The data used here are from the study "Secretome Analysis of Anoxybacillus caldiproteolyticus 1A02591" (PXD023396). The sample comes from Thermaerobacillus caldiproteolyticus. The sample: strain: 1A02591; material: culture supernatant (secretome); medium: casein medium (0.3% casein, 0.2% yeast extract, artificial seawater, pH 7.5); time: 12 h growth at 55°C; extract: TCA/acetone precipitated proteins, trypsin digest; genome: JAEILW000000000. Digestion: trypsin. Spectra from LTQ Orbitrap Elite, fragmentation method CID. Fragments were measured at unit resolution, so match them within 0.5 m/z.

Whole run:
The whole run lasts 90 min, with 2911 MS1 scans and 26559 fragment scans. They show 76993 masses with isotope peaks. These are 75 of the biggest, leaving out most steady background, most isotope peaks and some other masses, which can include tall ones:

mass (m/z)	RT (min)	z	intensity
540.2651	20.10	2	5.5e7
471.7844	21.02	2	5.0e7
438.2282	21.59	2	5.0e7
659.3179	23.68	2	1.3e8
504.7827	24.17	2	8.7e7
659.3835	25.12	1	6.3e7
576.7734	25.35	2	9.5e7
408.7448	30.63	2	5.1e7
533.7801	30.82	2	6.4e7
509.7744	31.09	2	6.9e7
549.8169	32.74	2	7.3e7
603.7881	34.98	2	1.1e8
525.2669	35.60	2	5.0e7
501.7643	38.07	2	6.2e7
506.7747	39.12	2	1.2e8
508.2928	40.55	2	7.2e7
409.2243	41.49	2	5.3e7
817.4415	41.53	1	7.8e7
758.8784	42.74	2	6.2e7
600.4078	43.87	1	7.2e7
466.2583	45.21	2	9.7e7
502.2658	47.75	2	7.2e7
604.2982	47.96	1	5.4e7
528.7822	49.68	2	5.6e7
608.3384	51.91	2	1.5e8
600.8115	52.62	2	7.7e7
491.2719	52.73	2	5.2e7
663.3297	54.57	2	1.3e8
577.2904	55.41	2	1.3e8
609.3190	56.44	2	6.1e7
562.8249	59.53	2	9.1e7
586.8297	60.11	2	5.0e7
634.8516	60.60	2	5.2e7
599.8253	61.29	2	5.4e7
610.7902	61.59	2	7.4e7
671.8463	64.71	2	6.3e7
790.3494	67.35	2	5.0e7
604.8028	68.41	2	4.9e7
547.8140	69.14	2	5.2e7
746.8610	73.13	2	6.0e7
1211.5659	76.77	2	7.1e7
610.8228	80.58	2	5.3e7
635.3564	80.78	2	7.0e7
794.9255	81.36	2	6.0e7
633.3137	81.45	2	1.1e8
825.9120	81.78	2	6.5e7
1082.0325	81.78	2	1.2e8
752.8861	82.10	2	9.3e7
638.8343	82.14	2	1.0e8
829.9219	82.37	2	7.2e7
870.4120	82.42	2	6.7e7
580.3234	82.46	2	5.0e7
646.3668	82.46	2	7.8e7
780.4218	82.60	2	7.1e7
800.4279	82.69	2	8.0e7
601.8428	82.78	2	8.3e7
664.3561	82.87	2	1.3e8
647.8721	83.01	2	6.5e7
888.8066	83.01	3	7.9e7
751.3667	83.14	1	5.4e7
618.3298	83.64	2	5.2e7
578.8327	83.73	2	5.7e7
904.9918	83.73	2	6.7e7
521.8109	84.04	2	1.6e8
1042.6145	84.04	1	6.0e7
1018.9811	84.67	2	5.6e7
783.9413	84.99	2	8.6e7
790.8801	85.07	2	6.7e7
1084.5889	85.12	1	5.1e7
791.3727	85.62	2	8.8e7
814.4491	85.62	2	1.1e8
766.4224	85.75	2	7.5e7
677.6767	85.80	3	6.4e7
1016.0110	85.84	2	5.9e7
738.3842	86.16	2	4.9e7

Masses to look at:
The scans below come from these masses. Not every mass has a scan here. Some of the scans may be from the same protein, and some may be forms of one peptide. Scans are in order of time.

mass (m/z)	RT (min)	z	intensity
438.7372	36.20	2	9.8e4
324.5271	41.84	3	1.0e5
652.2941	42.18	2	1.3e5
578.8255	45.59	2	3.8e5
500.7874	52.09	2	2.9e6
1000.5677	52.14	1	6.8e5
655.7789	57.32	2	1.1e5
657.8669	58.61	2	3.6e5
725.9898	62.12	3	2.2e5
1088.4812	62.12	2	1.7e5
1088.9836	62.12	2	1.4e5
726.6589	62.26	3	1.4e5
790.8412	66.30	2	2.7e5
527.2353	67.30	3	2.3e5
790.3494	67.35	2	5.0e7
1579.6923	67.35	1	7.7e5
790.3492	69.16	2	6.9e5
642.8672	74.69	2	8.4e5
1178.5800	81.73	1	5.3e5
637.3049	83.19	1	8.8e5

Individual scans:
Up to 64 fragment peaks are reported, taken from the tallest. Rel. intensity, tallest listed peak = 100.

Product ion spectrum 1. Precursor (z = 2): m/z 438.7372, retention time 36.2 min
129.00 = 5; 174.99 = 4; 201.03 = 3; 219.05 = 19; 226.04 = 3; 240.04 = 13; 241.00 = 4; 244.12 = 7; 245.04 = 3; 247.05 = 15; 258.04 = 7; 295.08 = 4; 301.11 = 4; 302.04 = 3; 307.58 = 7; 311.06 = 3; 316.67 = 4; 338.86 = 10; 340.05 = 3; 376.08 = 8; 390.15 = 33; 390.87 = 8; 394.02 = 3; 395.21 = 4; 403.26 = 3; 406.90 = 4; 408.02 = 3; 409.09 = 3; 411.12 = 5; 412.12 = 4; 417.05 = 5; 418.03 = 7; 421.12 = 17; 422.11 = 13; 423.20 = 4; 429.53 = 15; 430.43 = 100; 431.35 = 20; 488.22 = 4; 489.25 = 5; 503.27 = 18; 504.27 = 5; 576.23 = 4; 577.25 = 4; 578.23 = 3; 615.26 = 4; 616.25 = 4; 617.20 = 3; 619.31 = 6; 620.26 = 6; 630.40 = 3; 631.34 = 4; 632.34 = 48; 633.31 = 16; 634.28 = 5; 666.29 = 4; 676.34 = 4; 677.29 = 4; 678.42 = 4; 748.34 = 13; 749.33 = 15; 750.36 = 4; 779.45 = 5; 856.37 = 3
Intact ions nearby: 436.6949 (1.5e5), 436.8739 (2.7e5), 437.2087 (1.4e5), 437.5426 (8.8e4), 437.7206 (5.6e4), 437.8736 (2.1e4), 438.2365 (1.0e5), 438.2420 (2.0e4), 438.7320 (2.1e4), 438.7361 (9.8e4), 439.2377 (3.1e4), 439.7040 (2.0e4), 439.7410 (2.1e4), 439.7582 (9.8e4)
ID: no confident match

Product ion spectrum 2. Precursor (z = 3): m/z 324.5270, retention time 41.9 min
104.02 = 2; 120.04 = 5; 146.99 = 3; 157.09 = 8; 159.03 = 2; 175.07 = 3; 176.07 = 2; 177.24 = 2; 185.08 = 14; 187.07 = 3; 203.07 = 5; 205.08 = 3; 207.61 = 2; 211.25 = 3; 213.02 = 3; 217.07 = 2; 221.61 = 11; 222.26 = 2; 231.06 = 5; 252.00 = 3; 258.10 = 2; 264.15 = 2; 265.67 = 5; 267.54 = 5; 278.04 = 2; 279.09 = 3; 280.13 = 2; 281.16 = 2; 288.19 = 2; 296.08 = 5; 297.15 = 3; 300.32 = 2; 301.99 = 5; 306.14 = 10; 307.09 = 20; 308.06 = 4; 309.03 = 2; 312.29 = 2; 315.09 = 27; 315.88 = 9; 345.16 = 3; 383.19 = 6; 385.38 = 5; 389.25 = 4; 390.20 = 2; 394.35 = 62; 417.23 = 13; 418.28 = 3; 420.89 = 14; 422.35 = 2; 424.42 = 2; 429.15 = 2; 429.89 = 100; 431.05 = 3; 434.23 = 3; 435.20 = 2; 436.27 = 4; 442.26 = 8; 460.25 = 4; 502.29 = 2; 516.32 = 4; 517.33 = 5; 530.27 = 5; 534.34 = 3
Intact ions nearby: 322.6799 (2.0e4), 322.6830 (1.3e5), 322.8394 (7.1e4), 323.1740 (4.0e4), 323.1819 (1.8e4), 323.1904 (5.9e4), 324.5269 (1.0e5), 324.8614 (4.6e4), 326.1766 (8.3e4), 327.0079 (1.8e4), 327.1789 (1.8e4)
ID: ALEQLGRGK
Certainty: 0.45
Lower-ranked matches: something else - 0.55
Matched peaks:
- 146.99: y1+
- 157.09: a2+
- 185.08: b2+
- 221.61: b4++
- 307.09: b6++
- 394.35: y7++
- 417.23: y4+
- 418.28: y4+ isotope
- 530.27: y5+

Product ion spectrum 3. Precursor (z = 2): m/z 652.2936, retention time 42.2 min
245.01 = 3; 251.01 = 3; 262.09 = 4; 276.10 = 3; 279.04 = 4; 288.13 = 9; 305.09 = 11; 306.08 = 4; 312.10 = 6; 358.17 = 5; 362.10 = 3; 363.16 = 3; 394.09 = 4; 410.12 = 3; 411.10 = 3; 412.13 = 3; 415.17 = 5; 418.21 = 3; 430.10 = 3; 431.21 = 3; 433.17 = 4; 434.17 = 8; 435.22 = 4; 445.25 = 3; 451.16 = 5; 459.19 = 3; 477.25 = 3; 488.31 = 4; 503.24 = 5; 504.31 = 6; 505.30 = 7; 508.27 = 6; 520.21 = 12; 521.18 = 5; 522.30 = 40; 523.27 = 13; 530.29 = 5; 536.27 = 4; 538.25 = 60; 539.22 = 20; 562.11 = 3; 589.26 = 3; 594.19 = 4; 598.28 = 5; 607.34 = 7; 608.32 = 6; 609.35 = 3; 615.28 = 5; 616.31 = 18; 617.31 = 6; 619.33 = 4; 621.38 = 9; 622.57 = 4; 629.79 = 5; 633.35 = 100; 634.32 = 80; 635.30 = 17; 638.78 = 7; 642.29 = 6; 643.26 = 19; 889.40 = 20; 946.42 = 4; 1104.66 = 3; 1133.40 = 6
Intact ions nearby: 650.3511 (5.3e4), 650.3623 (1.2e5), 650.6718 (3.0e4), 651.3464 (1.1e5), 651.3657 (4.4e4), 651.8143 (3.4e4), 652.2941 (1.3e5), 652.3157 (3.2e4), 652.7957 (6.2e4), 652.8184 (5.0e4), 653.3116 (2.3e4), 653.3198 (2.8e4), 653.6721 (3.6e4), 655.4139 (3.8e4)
ID: VADEPFDGDPNK
Certainty: 0.35
Lower-ranked matches: something else - 0.65
Matched peaks:
- 358.17: y3+
- 415.17: b4+
- 530.29: y5+
- 643.26: precursor-H2O++
- 889.40: y8+
- 946.42: b9+
- 1133.40: y10+

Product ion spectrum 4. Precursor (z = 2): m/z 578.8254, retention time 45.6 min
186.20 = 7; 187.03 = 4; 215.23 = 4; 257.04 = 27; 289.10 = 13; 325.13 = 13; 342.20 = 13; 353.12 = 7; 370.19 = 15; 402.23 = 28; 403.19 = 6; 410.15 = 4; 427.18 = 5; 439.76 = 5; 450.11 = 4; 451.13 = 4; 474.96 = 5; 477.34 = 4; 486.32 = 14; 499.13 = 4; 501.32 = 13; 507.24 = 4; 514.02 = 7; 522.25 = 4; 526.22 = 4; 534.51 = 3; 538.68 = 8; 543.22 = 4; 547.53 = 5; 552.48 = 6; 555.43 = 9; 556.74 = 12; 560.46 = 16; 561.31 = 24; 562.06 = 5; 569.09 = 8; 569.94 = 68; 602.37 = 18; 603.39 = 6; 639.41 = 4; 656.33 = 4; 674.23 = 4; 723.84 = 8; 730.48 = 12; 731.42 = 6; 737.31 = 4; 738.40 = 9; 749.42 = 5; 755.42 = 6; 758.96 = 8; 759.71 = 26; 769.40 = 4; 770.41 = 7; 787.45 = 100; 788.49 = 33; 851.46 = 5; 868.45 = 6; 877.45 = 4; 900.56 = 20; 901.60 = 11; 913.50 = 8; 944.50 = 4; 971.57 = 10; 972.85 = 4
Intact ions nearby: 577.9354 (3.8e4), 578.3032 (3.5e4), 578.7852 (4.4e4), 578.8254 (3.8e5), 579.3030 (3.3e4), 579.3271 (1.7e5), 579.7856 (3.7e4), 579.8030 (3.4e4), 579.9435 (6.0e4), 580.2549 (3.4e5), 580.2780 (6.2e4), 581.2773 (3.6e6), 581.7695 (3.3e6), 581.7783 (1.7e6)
ID: ANAIGQTVINR
Certainty: 0.99
Lower-ranked matches: none in contention
Matched peaks:
- 186.20: b2+
- 257.04: b3+
- 289.10: y2+
- 342.20: a4+
- 353.12: b4-NH3+
- 370.19: b4+
- 402.23: y3+
- 403.19: y3+ isotope
- 410.15: b5-NH3+
- 427.18: b5+
- 486.32: y9++
- 501.32: y4+
- 555.43: b6+
- 569.94: precursor-H2O++
- 602.37: y5+
- 603.39: y5+ isotope
- 639.41: b7-NH3+
- 656.33: b7+
- 730.48: y6+
- 731.42: y6+ isotope
- 737.31: b8-H2O+
- 738.40: b8-NH3+
- 755.42: b8+
- 769.40: y7-H2O+
- 770.41: y7-NH3+
- 787.45: y7+
- 788.49: y7+ isotope
- 851.46: b9-NH3+
- 868.45: b9+
- 900.56: y8+
- 901.60: y8+ isotope
- 971.57: y9+

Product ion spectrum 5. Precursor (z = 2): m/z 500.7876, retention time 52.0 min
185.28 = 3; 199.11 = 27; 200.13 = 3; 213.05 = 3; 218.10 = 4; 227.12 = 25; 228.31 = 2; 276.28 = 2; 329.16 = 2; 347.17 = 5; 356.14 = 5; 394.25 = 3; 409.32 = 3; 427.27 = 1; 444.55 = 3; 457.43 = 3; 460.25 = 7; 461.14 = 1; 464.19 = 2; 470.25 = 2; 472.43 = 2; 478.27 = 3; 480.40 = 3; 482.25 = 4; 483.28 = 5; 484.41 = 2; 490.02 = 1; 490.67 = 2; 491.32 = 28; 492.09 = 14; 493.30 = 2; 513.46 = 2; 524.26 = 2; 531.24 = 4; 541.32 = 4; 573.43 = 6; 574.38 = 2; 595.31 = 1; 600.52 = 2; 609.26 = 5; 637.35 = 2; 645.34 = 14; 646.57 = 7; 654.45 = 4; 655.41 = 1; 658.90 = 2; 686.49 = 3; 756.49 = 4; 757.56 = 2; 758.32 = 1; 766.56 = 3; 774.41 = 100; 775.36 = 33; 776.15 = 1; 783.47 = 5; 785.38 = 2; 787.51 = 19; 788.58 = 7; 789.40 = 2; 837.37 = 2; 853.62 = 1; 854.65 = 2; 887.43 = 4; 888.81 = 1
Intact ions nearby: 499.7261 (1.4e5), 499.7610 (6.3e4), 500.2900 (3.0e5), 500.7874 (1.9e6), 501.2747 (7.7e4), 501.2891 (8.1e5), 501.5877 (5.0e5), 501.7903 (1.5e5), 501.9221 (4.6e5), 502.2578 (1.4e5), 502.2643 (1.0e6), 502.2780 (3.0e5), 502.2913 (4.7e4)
ID: LIENALEAK
Certainty: 0.99
Lower-ranked matches: none in contention
Matched peaks:
- 199.11: a2+
- 218.10: y2+
- 227.12: b2+
- 329.16: y3-H2O+
- 347.17: y3+
- 356.14: b3+
- 460.25: y4+
- 461.14: y4+ isotope
- 470.25: b4+
- 524.26: b5-NH3+
- 531.24: y5+
- 541.32: b5+
- 637.35: b6-NH3+
- 645.34: y6+
- 654.45: b6+
- 655.41: b6+ isotope
- 774.41: y7+
- 775.36: y7+ isotope
- 783.47: b7+
- 887.43: y8+

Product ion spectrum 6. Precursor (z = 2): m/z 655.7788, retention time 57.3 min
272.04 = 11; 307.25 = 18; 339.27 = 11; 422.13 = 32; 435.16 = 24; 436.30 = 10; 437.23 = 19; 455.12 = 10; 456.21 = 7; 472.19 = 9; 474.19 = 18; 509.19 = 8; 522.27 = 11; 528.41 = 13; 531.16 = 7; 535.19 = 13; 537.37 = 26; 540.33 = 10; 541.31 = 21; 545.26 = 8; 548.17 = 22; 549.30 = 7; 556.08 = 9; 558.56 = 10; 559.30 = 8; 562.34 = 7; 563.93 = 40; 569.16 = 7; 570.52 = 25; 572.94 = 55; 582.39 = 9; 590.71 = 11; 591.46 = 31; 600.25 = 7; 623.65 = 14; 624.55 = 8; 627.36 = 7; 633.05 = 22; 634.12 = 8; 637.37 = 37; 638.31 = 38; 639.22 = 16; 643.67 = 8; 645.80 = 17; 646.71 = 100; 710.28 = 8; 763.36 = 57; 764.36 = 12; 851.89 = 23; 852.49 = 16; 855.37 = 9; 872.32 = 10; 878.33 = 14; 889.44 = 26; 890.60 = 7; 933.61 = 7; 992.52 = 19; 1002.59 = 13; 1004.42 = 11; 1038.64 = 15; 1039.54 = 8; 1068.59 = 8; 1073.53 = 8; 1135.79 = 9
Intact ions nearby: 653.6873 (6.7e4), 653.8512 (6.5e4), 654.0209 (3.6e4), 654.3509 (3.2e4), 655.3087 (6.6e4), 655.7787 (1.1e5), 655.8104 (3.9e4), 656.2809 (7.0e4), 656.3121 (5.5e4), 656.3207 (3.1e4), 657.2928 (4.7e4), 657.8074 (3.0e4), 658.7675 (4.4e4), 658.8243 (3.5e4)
ID: GNFNDPMIDC[Carbamidomethyl]K
Certainty: 0.99
Lower-ranked matches: none in contention
Matched peaks:
- 307.25: y2+
- 422.13: y3+
- 531.16: b5-NH3+
- 535.19: y4+
- 548.17: b5+
- 549.30: b5+ isotope
- 570.52: y9++
- 646.71: precursor-H2O++
- 763.36: y6+
- 764.36: y6+ isotope
- 872.32: b8-NH3+
- 878.33: y7+
- 889.44: b8+
- 890.60: b8+ isotope
- 992.52: y8+
- 1004.42: b9+

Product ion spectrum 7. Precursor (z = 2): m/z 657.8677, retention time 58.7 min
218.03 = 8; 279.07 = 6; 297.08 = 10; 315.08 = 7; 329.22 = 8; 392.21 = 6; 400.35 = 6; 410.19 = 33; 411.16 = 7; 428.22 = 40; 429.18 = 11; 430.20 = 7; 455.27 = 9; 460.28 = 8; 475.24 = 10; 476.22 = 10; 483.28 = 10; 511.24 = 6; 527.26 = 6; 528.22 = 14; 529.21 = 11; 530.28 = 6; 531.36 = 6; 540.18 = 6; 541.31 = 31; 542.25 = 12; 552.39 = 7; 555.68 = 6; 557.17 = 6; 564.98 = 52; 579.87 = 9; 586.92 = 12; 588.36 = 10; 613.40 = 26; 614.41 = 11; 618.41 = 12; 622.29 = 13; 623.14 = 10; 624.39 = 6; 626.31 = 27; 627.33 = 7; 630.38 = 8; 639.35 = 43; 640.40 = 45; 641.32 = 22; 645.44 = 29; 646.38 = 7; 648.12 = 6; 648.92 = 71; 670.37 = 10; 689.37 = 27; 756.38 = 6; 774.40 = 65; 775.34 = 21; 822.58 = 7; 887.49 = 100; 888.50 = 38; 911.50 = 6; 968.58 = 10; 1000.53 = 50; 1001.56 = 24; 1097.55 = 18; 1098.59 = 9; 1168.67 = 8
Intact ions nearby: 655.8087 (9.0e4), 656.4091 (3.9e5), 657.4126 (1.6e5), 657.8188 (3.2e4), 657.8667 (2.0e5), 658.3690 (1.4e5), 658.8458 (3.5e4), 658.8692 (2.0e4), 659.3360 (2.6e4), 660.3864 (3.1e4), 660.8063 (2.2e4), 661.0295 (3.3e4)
Compared with scan 5, this peptide measures about 314.16 Da heavier. Recurring here: scan 5's y2+, y4+, y6+, y7+ and y8+. Moved by the same mass: that scan's b2+ to 541.31 (b5+ here), b3+ to 670.37 (b6+ here), b6+ to 968.58 (b9+ here), b7+ to 1097.55 (b10+ here).
ID: ADKLIENALEAK
Certainty: 0.99
Lower-ranked matches: none in contention
Matched peaks:
- 218.03: y2+
- 297.08: b3-H2O+
- 315.08: b3+
- 329.22: y3-H2O+
- 400.35: a4+
- 410.19: b4-H2O+
- 428.22: b4+
- 429.18: b4+ isotope
- 460.28: y4+
- 541.31: b5+
- 542.25: b5+ isotope
- 564.98: y10++
- 613.40: y11-H2O++
- 622.29: y11++
- 645.44: y6+
- 646.38: y6+ isotope
- 648.92: precursor-H2O++
- 670.37: b6+
- 774.40: y7+
- 775.34: y7+ isotope
- 887.49: y8+
- 888.50: y8+ isotope
- 968.58: b9+
- 1000.53: y9+
- 1001.56: y9+ isotope
- 1097.55: b10+
- 1098.59: b10+ isotope
- 1168.67: b11+

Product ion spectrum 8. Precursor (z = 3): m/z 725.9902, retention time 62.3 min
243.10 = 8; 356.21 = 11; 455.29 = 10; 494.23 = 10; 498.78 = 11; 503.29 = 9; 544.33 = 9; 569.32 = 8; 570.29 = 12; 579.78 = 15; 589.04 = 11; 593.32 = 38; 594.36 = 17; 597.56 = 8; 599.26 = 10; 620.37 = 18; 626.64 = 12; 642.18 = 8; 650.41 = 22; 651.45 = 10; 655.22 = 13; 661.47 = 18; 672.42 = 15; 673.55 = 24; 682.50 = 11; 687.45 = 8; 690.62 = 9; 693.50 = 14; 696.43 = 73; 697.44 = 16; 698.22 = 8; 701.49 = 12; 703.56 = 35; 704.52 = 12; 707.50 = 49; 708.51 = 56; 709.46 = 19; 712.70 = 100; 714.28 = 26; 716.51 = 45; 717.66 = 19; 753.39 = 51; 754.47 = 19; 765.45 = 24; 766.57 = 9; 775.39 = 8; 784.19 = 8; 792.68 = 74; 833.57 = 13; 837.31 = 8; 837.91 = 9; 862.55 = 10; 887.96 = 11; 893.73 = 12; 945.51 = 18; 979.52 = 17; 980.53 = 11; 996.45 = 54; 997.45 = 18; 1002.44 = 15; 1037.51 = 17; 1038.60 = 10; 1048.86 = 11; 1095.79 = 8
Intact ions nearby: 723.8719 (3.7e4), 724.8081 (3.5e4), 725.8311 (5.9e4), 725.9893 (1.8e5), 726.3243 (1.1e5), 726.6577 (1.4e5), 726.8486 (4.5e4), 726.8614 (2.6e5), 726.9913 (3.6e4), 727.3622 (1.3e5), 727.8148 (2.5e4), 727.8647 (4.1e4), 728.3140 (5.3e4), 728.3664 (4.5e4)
ID: EHNIVC[Carbamidomethyl]PEC[Carbamidomethyl]GSQDFTNIR
Certainty: 0.99
Lower-ranked matches: none in contention
Matched peaks:
- 494.23: b4+
- 503.29: y4+
- 570.29: b9++
- 593.32: b5+
- 594.36: b5+ isotope
- 642.18: b11++
- 650.41: y5+
- 651.45: y5+ isotope
- 712.70: y12++
- 753.39: b6+
- 754.47: b6+ isotope
- 765.45: y6+
- 766.57: y6+ isotope
- 792.68: y13++
- 837.31: b14++
- 887.96: b15++
- 979.52: b8+
- 980.53: y8+
- 1037.51: y9+
- 1038.60: y9+ isotope

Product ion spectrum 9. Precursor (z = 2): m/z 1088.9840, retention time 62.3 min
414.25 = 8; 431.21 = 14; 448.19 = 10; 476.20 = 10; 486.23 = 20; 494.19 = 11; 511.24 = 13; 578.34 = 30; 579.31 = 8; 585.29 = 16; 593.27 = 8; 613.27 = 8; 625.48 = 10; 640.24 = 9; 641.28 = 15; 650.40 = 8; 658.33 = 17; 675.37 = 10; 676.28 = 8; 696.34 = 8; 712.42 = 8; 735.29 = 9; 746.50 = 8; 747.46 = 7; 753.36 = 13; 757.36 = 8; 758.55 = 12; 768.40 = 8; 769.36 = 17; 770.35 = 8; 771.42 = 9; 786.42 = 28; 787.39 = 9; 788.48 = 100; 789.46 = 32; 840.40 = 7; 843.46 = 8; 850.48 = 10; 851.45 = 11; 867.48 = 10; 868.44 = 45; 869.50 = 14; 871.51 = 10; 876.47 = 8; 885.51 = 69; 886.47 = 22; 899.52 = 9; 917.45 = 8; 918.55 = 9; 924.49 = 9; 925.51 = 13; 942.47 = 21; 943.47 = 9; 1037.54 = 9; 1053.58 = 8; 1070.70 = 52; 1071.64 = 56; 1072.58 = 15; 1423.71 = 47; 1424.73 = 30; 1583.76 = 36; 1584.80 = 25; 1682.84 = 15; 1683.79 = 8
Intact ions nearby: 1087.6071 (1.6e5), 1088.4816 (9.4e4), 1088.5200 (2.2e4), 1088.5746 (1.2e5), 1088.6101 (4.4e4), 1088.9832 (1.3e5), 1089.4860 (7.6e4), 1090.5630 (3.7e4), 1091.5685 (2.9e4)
ID: EHNIVC[Carbamidomethyl]PEC[Carbamidomethyl]GSQDFTNIR via the M+1 peak
Certainty: 0.90
Lower-ranked matches: none in contention
Matched peaks:
- 476.20: b4-H2O+
- 494.19: b4+
- 593.27: b5+
- 650.40: y5+
- 712.42: y12++
- 735.29: b6-H2O+
- 753.36: b6+
- 850.48: b7+
- 876.47: y7-NH3+
- 1037.54: y9+
- 1423.71: y12+
- 1424.73: y12+ isotope
- 1583.76: y13+
- 1584.80: y13+ isotope
- 1682.84: y14+
- 1683.79: y14+ isotope

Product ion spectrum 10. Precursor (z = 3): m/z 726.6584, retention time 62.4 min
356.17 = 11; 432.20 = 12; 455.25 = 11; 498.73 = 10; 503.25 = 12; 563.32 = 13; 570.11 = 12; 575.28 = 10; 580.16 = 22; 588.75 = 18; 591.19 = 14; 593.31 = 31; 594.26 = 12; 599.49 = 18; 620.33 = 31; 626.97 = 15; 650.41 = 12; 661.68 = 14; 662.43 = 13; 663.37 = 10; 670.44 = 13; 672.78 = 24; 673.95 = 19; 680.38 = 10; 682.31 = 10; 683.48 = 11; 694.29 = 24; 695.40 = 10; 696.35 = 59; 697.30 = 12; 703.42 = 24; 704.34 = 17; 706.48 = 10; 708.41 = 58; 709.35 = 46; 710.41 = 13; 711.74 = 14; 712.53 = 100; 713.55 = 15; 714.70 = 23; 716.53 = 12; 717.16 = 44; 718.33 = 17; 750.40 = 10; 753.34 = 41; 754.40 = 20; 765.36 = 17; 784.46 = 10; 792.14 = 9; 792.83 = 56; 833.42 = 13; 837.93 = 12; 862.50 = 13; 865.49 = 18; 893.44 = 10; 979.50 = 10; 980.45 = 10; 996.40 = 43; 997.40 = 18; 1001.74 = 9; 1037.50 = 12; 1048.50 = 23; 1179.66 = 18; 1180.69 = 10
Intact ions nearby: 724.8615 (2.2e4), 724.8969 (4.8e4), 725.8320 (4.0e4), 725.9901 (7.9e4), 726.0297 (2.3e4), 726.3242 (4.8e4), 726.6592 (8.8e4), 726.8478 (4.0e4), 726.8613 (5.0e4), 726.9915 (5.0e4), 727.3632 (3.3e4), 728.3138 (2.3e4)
ID: EHNIVC[Carbamidomethyl]PEC[Carbamidomethyl]GSQDFTNIR via the M+2 peak
Certainty: 0.99
Lower-ranked matches: none in contention
Matched peaks:
- 503.25: y4+
- 575.28: b5-H2O+
- 593.31: b5+
- 594.26: b5+ isotope
- 599.49: y10++
- 650.41: y5+
- 706.48: b12++
- 712.53: y12++
- 753.34: b6+
- 754.40: b6+ isotope
- 765.36: y6+
- 792.83: y13++
- 893.44: y7+
- 979.50: b8+
- 980.45: y8+
- 1001.74: b17++
- 1037.50: y9+

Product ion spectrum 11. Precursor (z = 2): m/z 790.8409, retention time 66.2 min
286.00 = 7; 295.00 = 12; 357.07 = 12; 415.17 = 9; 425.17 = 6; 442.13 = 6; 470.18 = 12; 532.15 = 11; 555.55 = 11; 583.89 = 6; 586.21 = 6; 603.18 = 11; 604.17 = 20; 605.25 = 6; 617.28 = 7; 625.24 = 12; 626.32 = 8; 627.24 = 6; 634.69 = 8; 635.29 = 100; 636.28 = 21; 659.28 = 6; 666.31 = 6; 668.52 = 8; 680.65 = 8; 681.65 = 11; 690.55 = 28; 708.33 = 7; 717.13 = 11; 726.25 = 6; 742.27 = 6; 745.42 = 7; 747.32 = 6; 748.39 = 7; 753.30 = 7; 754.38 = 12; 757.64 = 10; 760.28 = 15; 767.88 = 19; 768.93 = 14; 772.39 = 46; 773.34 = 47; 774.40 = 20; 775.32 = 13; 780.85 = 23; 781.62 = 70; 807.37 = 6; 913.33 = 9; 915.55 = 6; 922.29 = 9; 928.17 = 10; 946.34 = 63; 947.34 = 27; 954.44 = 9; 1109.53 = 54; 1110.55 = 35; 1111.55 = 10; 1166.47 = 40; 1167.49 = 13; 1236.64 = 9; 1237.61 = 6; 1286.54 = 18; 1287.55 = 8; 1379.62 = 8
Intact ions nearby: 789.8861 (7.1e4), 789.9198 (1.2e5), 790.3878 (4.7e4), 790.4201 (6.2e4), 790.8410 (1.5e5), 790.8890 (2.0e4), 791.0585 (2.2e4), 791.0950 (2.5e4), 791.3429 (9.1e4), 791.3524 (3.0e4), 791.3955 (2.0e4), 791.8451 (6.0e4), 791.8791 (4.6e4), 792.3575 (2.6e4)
ID: VADEPFDGDPN[Deamidated]KFE
Certainty: 0.95
Lower-ranked matches: none in contention
Matched peaks:
- 286.00: b3+
- 295.00: y2+
- 415.17: b4+
- 583.89: y10++
- 617.28: y5-H2O+
- 635.29: y5+
- 636.28: y5+ isotope
- 659.28: b6+
- 781.62: precursor-H2O++
- 807.37: y7+
- 922.29: y8+
- 946.34: b9+
- 947.34: b9+ isotope
- 1166.47: y10+
- 1167.49: y10+ isotope
- 1286.54: b12+
- 1287.55: b12+ isotope

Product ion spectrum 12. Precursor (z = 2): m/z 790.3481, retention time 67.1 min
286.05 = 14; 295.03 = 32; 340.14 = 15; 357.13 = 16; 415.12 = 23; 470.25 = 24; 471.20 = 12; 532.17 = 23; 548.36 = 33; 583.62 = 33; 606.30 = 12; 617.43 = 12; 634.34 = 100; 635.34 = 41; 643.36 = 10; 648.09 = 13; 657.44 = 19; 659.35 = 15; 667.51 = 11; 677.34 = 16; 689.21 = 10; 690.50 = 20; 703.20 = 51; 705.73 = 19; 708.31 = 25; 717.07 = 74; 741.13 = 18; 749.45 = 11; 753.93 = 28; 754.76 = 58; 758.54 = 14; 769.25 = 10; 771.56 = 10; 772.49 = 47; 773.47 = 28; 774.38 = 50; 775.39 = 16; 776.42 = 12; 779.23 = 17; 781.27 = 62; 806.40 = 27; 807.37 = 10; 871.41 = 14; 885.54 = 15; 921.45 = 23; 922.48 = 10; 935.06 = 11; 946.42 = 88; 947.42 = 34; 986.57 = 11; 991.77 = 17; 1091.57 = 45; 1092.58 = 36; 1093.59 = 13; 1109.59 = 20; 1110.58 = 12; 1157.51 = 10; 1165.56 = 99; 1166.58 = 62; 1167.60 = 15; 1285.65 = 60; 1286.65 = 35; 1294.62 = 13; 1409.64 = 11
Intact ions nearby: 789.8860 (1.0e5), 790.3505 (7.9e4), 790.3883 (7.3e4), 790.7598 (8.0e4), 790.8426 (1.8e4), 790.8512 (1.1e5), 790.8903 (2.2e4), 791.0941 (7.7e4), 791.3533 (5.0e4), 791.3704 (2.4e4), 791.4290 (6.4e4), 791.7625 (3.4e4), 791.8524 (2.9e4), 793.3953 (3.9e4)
Compared with scan 11, this peptide measures about 0.99 Da lighter. The peaks in common include that scan's b3+, b4+, b6+, b9+, y2+ and y10++.
ID: VADEPFDGDPNKFE
Certainty: 0.99
Lower-ranked matches: none in contention
Matched peaks:
- 286.05: b3+
- 295.03: y2+
- 415.12: b4+
- 583.62: y10++
- 634.34: y5+
- 635.34: y5+ isotope
- 643.36: b12++
- 648.09: y11++
- 659.35: b6+
- 717.07: b13++
- 741.13: y13++
- 749.45: y6+
- 774.38: b7+
- 775.39: b7+ isotope
- 781.27: precursor-H2O++
- 806.40: y7+
- 807.37: y7+ isotope
- 921.45: y8+
- 922.48: y8+ isotope
- 946.42: b9+
- 947.42: b9+ isotope
- 1157.51: b11+
- 1165.56: y10+
- 1166.58: y10+ isotope
- 1285.65: b12+
- 1286.65: b12+ isotope
- 1294.62: y11+
- 1409.64: y12+

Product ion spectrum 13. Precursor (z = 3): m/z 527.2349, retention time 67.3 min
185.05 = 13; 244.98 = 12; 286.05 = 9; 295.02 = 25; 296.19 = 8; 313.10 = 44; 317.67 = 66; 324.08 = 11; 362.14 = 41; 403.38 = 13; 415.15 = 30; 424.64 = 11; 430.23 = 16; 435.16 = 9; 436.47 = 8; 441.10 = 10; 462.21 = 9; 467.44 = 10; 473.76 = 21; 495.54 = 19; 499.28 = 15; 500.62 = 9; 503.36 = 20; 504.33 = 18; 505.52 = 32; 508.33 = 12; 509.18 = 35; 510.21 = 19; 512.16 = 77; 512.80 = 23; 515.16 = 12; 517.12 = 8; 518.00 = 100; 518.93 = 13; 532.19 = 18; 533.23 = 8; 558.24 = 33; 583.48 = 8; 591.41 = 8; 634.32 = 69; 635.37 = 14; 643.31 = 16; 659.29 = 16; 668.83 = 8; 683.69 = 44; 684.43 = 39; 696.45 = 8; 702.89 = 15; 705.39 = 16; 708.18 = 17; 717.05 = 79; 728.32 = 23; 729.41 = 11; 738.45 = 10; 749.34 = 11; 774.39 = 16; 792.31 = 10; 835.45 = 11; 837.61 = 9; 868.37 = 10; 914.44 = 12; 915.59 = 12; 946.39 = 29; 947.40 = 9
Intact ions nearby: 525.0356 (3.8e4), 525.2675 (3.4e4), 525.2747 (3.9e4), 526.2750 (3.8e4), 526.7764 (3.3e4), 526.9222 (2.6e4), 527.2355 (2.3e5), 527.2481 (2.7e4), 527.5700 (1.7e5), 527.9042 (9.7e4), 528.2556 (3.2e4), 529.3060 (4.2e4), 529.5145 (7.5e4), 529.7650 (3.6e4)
The same neutral mass as scan 12, at another charge and at about the same time. Shared peaks include that scan's b7+, b9+, b12++, b13++, y2+, y5+, y6+ and y10++.
ID: VADEPFDGDPNKFE
Certainty: 0.99
Lower-ranked matches: none in contention
Matched peaks:
- 286.05: b3+
- 295.02: y2+
- 317.67: y5++
- 415.15: b4+
- 473.76: b9++
- 512.16: b5+
- 583.48: y10++
- 634.32: y5+
- 635.37: y5+ isotope
- 643.31: b12++
- 659.29: b6+
- 705.39: y12++
- 717.05: b13++
- 749.34: y6+
- 774.39: b7+
- 946.39: b9+
- 947.40: b9+ isotope

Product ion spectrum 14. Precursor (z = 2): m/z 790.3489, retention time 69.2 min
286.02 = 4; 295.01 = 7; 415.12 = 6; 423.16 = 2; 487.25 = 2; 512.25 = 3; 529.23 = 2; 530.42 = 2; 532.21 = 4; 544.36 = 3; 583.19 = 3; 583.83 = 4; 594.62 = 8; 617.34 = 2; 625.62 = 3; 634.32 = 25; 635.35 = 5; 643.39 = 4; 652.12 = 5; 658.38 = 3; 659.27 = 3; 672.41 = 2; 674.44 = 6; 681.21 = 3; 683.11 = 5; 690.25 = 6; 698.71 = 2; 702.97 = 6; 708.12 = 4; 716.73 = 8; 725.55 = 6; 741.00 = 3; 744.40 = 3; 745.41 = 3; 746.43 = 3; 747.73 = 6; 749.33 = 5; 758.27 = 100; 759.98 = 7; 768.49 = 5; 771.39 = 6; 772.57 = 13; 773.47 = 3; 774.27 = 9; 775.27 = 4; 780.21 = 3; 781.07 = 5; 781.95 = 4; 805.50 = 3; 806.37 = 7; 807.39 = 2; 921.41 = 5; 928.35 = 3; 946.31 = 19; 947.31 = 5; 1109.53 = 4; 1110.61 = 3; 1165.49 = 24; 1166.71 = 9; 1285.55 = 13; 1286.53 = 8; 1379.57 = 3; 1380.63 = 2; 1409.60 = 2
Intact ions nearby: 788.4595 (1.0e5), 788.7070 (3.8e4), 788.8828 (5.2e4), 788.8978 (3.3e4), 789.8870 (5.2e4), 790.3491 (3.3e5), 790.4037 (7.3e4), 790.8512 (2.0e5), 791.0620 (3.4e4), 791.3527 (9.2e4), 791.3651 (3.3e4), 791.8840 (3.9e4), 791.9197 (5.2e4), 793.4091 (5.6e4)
Same neutral mass as scan 13, at another charge, but 2 min later. Recurring here: that scan's b6+, b7+, b9+, b13++, y2+, y5+, y6+ and y10++.
ID: VADEPFDGDPNKFE
Certainty: 0.99
Lower-ranked matches: none in contention
Matched peaks:
- 286.02: b3+
- 295.01: y2+
- 415.12: b4+
- 423.16: y3+
- 512.25: b5+
- 583.19: y10++
- 617.34: y5-NH3+
- 634.32: y5+
- 635.35: y5+ isotope
- 659.27: b6+
- 716.73: b13++
- 749.33: y6+
- 774.27: b7+
- 775.27: b7+ isotope
- 806.37: y7+
- 807.39: y7+ isotope
- 921.41: y8+
- 928.35: b9-H2O+
- 946.31: b9+
- 947.31: b9+ isotope
- 1165.49: y10+
- 1285.55: b12+
- 1286.53: b12+ isotope
- 1409.60: y12+

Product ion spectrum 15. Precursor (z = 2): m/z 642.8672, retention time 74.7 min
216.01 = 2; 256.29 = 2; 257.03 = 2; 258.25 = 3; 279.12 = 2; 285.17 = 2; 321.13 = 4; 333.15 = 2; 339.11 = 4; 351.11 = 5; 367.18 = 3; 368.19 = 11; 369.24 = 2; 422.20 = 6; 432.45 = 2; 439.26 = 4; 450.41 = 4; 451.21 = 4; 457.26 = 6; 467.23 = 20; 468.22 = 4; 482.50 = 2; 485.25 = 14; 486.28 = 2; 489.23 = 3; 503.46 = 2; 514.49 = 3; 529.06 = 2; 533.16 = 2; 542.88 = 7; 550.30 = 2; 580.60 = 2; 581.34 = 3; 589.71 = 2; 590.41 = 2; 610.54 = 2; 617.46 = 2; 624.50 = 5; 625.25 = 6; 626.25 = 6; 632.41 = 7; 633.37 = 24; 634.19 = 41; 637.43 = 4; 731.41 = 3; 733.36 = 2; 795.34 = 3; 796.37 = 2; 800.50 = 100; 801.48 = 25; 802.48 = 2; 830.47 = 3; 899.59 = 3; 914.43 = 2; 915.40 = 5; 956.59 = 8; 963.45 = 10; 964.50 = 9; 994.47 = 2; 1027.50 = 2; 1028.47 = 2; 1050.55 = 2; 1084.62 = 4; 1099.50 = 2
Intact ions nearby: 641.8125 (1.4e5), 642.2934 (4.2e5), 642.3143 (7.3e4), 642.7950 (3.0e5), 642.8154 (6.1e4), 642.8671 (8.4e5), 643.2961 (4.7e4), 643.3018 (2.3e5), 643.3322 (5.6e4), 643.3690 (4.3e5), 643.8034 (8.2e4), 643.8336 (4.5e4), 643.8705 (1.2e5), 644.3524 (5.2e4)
ID: SIGAGVPISAVTGR
Certainty: 0.99
Lower-ranked matches: none in contention
Matched peaks:
- 258.25: b3+
- 333.15: y3+
- 368.19: b5-H2O+
- 369.24: b5-H2O+ isotope
- 432.45: y4+
- 457.26: a6+
- 467.23: b6-H2O+
- 468.22: b6-H2O+ isotope
- 485.25: b6+
- 590.41: y6+
- 634.19: precursor-H2O++
- 800.50: y8+
- 801.48: y8+ isotope
- 899.59: y9+
- 956.59: y10+
- 1027.50: y11+
- 1028.47: y11+ isotope
- 1084.62: y12+

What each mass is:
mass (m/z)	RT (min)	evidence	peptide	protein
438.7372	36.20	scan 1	unlabelled	-
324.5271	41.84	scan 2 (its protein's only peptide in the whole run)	ALEQLGRGK (only a guess)	dacA, if the peptide is right (rests on one peptide)
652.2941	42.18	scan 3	VADEPFDGDPNK (only a guess)	Ferredoxin (A0A7V9Z3D1), if the peptide is right
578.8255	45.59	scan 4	ANAIGQTVINR	4-aminobutyrate aminotransferase (A0A7V9Z8Q8)
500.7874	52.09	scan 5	LIENALEAK	glyQS
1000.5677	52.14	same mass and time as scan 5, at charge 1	LIENALEAK	glyQS
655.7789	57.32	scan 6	GNFNDPMIDC[Carbamidomethyl]K	glyQS
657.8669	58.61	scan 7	ADKLIENALEAK	glyQS
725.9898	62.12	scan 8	EHNIVC[Carbamidomethyl]PEC[Carbamidomethyl]GSQDFTNIR	glyQS
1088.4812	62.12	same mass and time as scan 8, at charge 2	EHNIVC[Carbamidomethyl]PEC[Carbamidomethyl]GSQDFTNIR	glyQS
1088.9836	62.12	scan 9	EHNIVC[Carbamidomethyl]PEC[Carbamidomethyl]GSQDFTNIR via the M+1 peak	glyQS
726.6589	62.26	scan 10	EHNIVC[Carbamidomethyl]PEC[Carbamidomethyl]GSQDFTNIR via the M+2 peak	glyQS
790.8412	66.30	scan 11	VADEPFDGDPN[Deamidated]KFE	Ferredoxin (A0A7V9Z3D1)
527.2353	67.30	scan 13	VADEPFDGDPNKFE	Ferredoxin (A0A7V9Z3D1)
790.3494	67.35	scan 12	VADEPFDGDPNKFE	Ferredoxin (A0A7V9Z3D1)
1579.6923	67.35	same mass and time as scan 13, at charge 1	VADEPFDGDPNKFE	Ferredoxin (A0A7V9Z3D1)
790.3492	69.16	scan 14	VADEPFDGDPNKFE	Ferredoxin (A0A7V9Z3D1)
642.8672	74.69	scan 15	SIGAGVPISAVTGR	4-aminobutyrate aminotransferase (A0A7V9Z8Q8)
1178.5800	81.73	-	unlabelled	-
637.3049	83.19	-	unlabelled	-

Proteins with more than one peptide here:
- Scans 4 and 15: 2 peptides of 4-aminobutyrate aminotransferase (HNR31_002932, A0A7V9Z8Q8, Thermaerobacillus caldiproteolyticus). These scans cover residues 292-305 and 347-357 of its 448 residues.
- Scans 5, 6, 7, 8, 9 and 10: 4 peptides of Glycine--tRNA ligase (glyQS, A0A7V9Z5G5, Thermaerobacillus caldiproteolyticus). These scans cover residues 81-91, 99-110 and 130-147 of its 460 residues.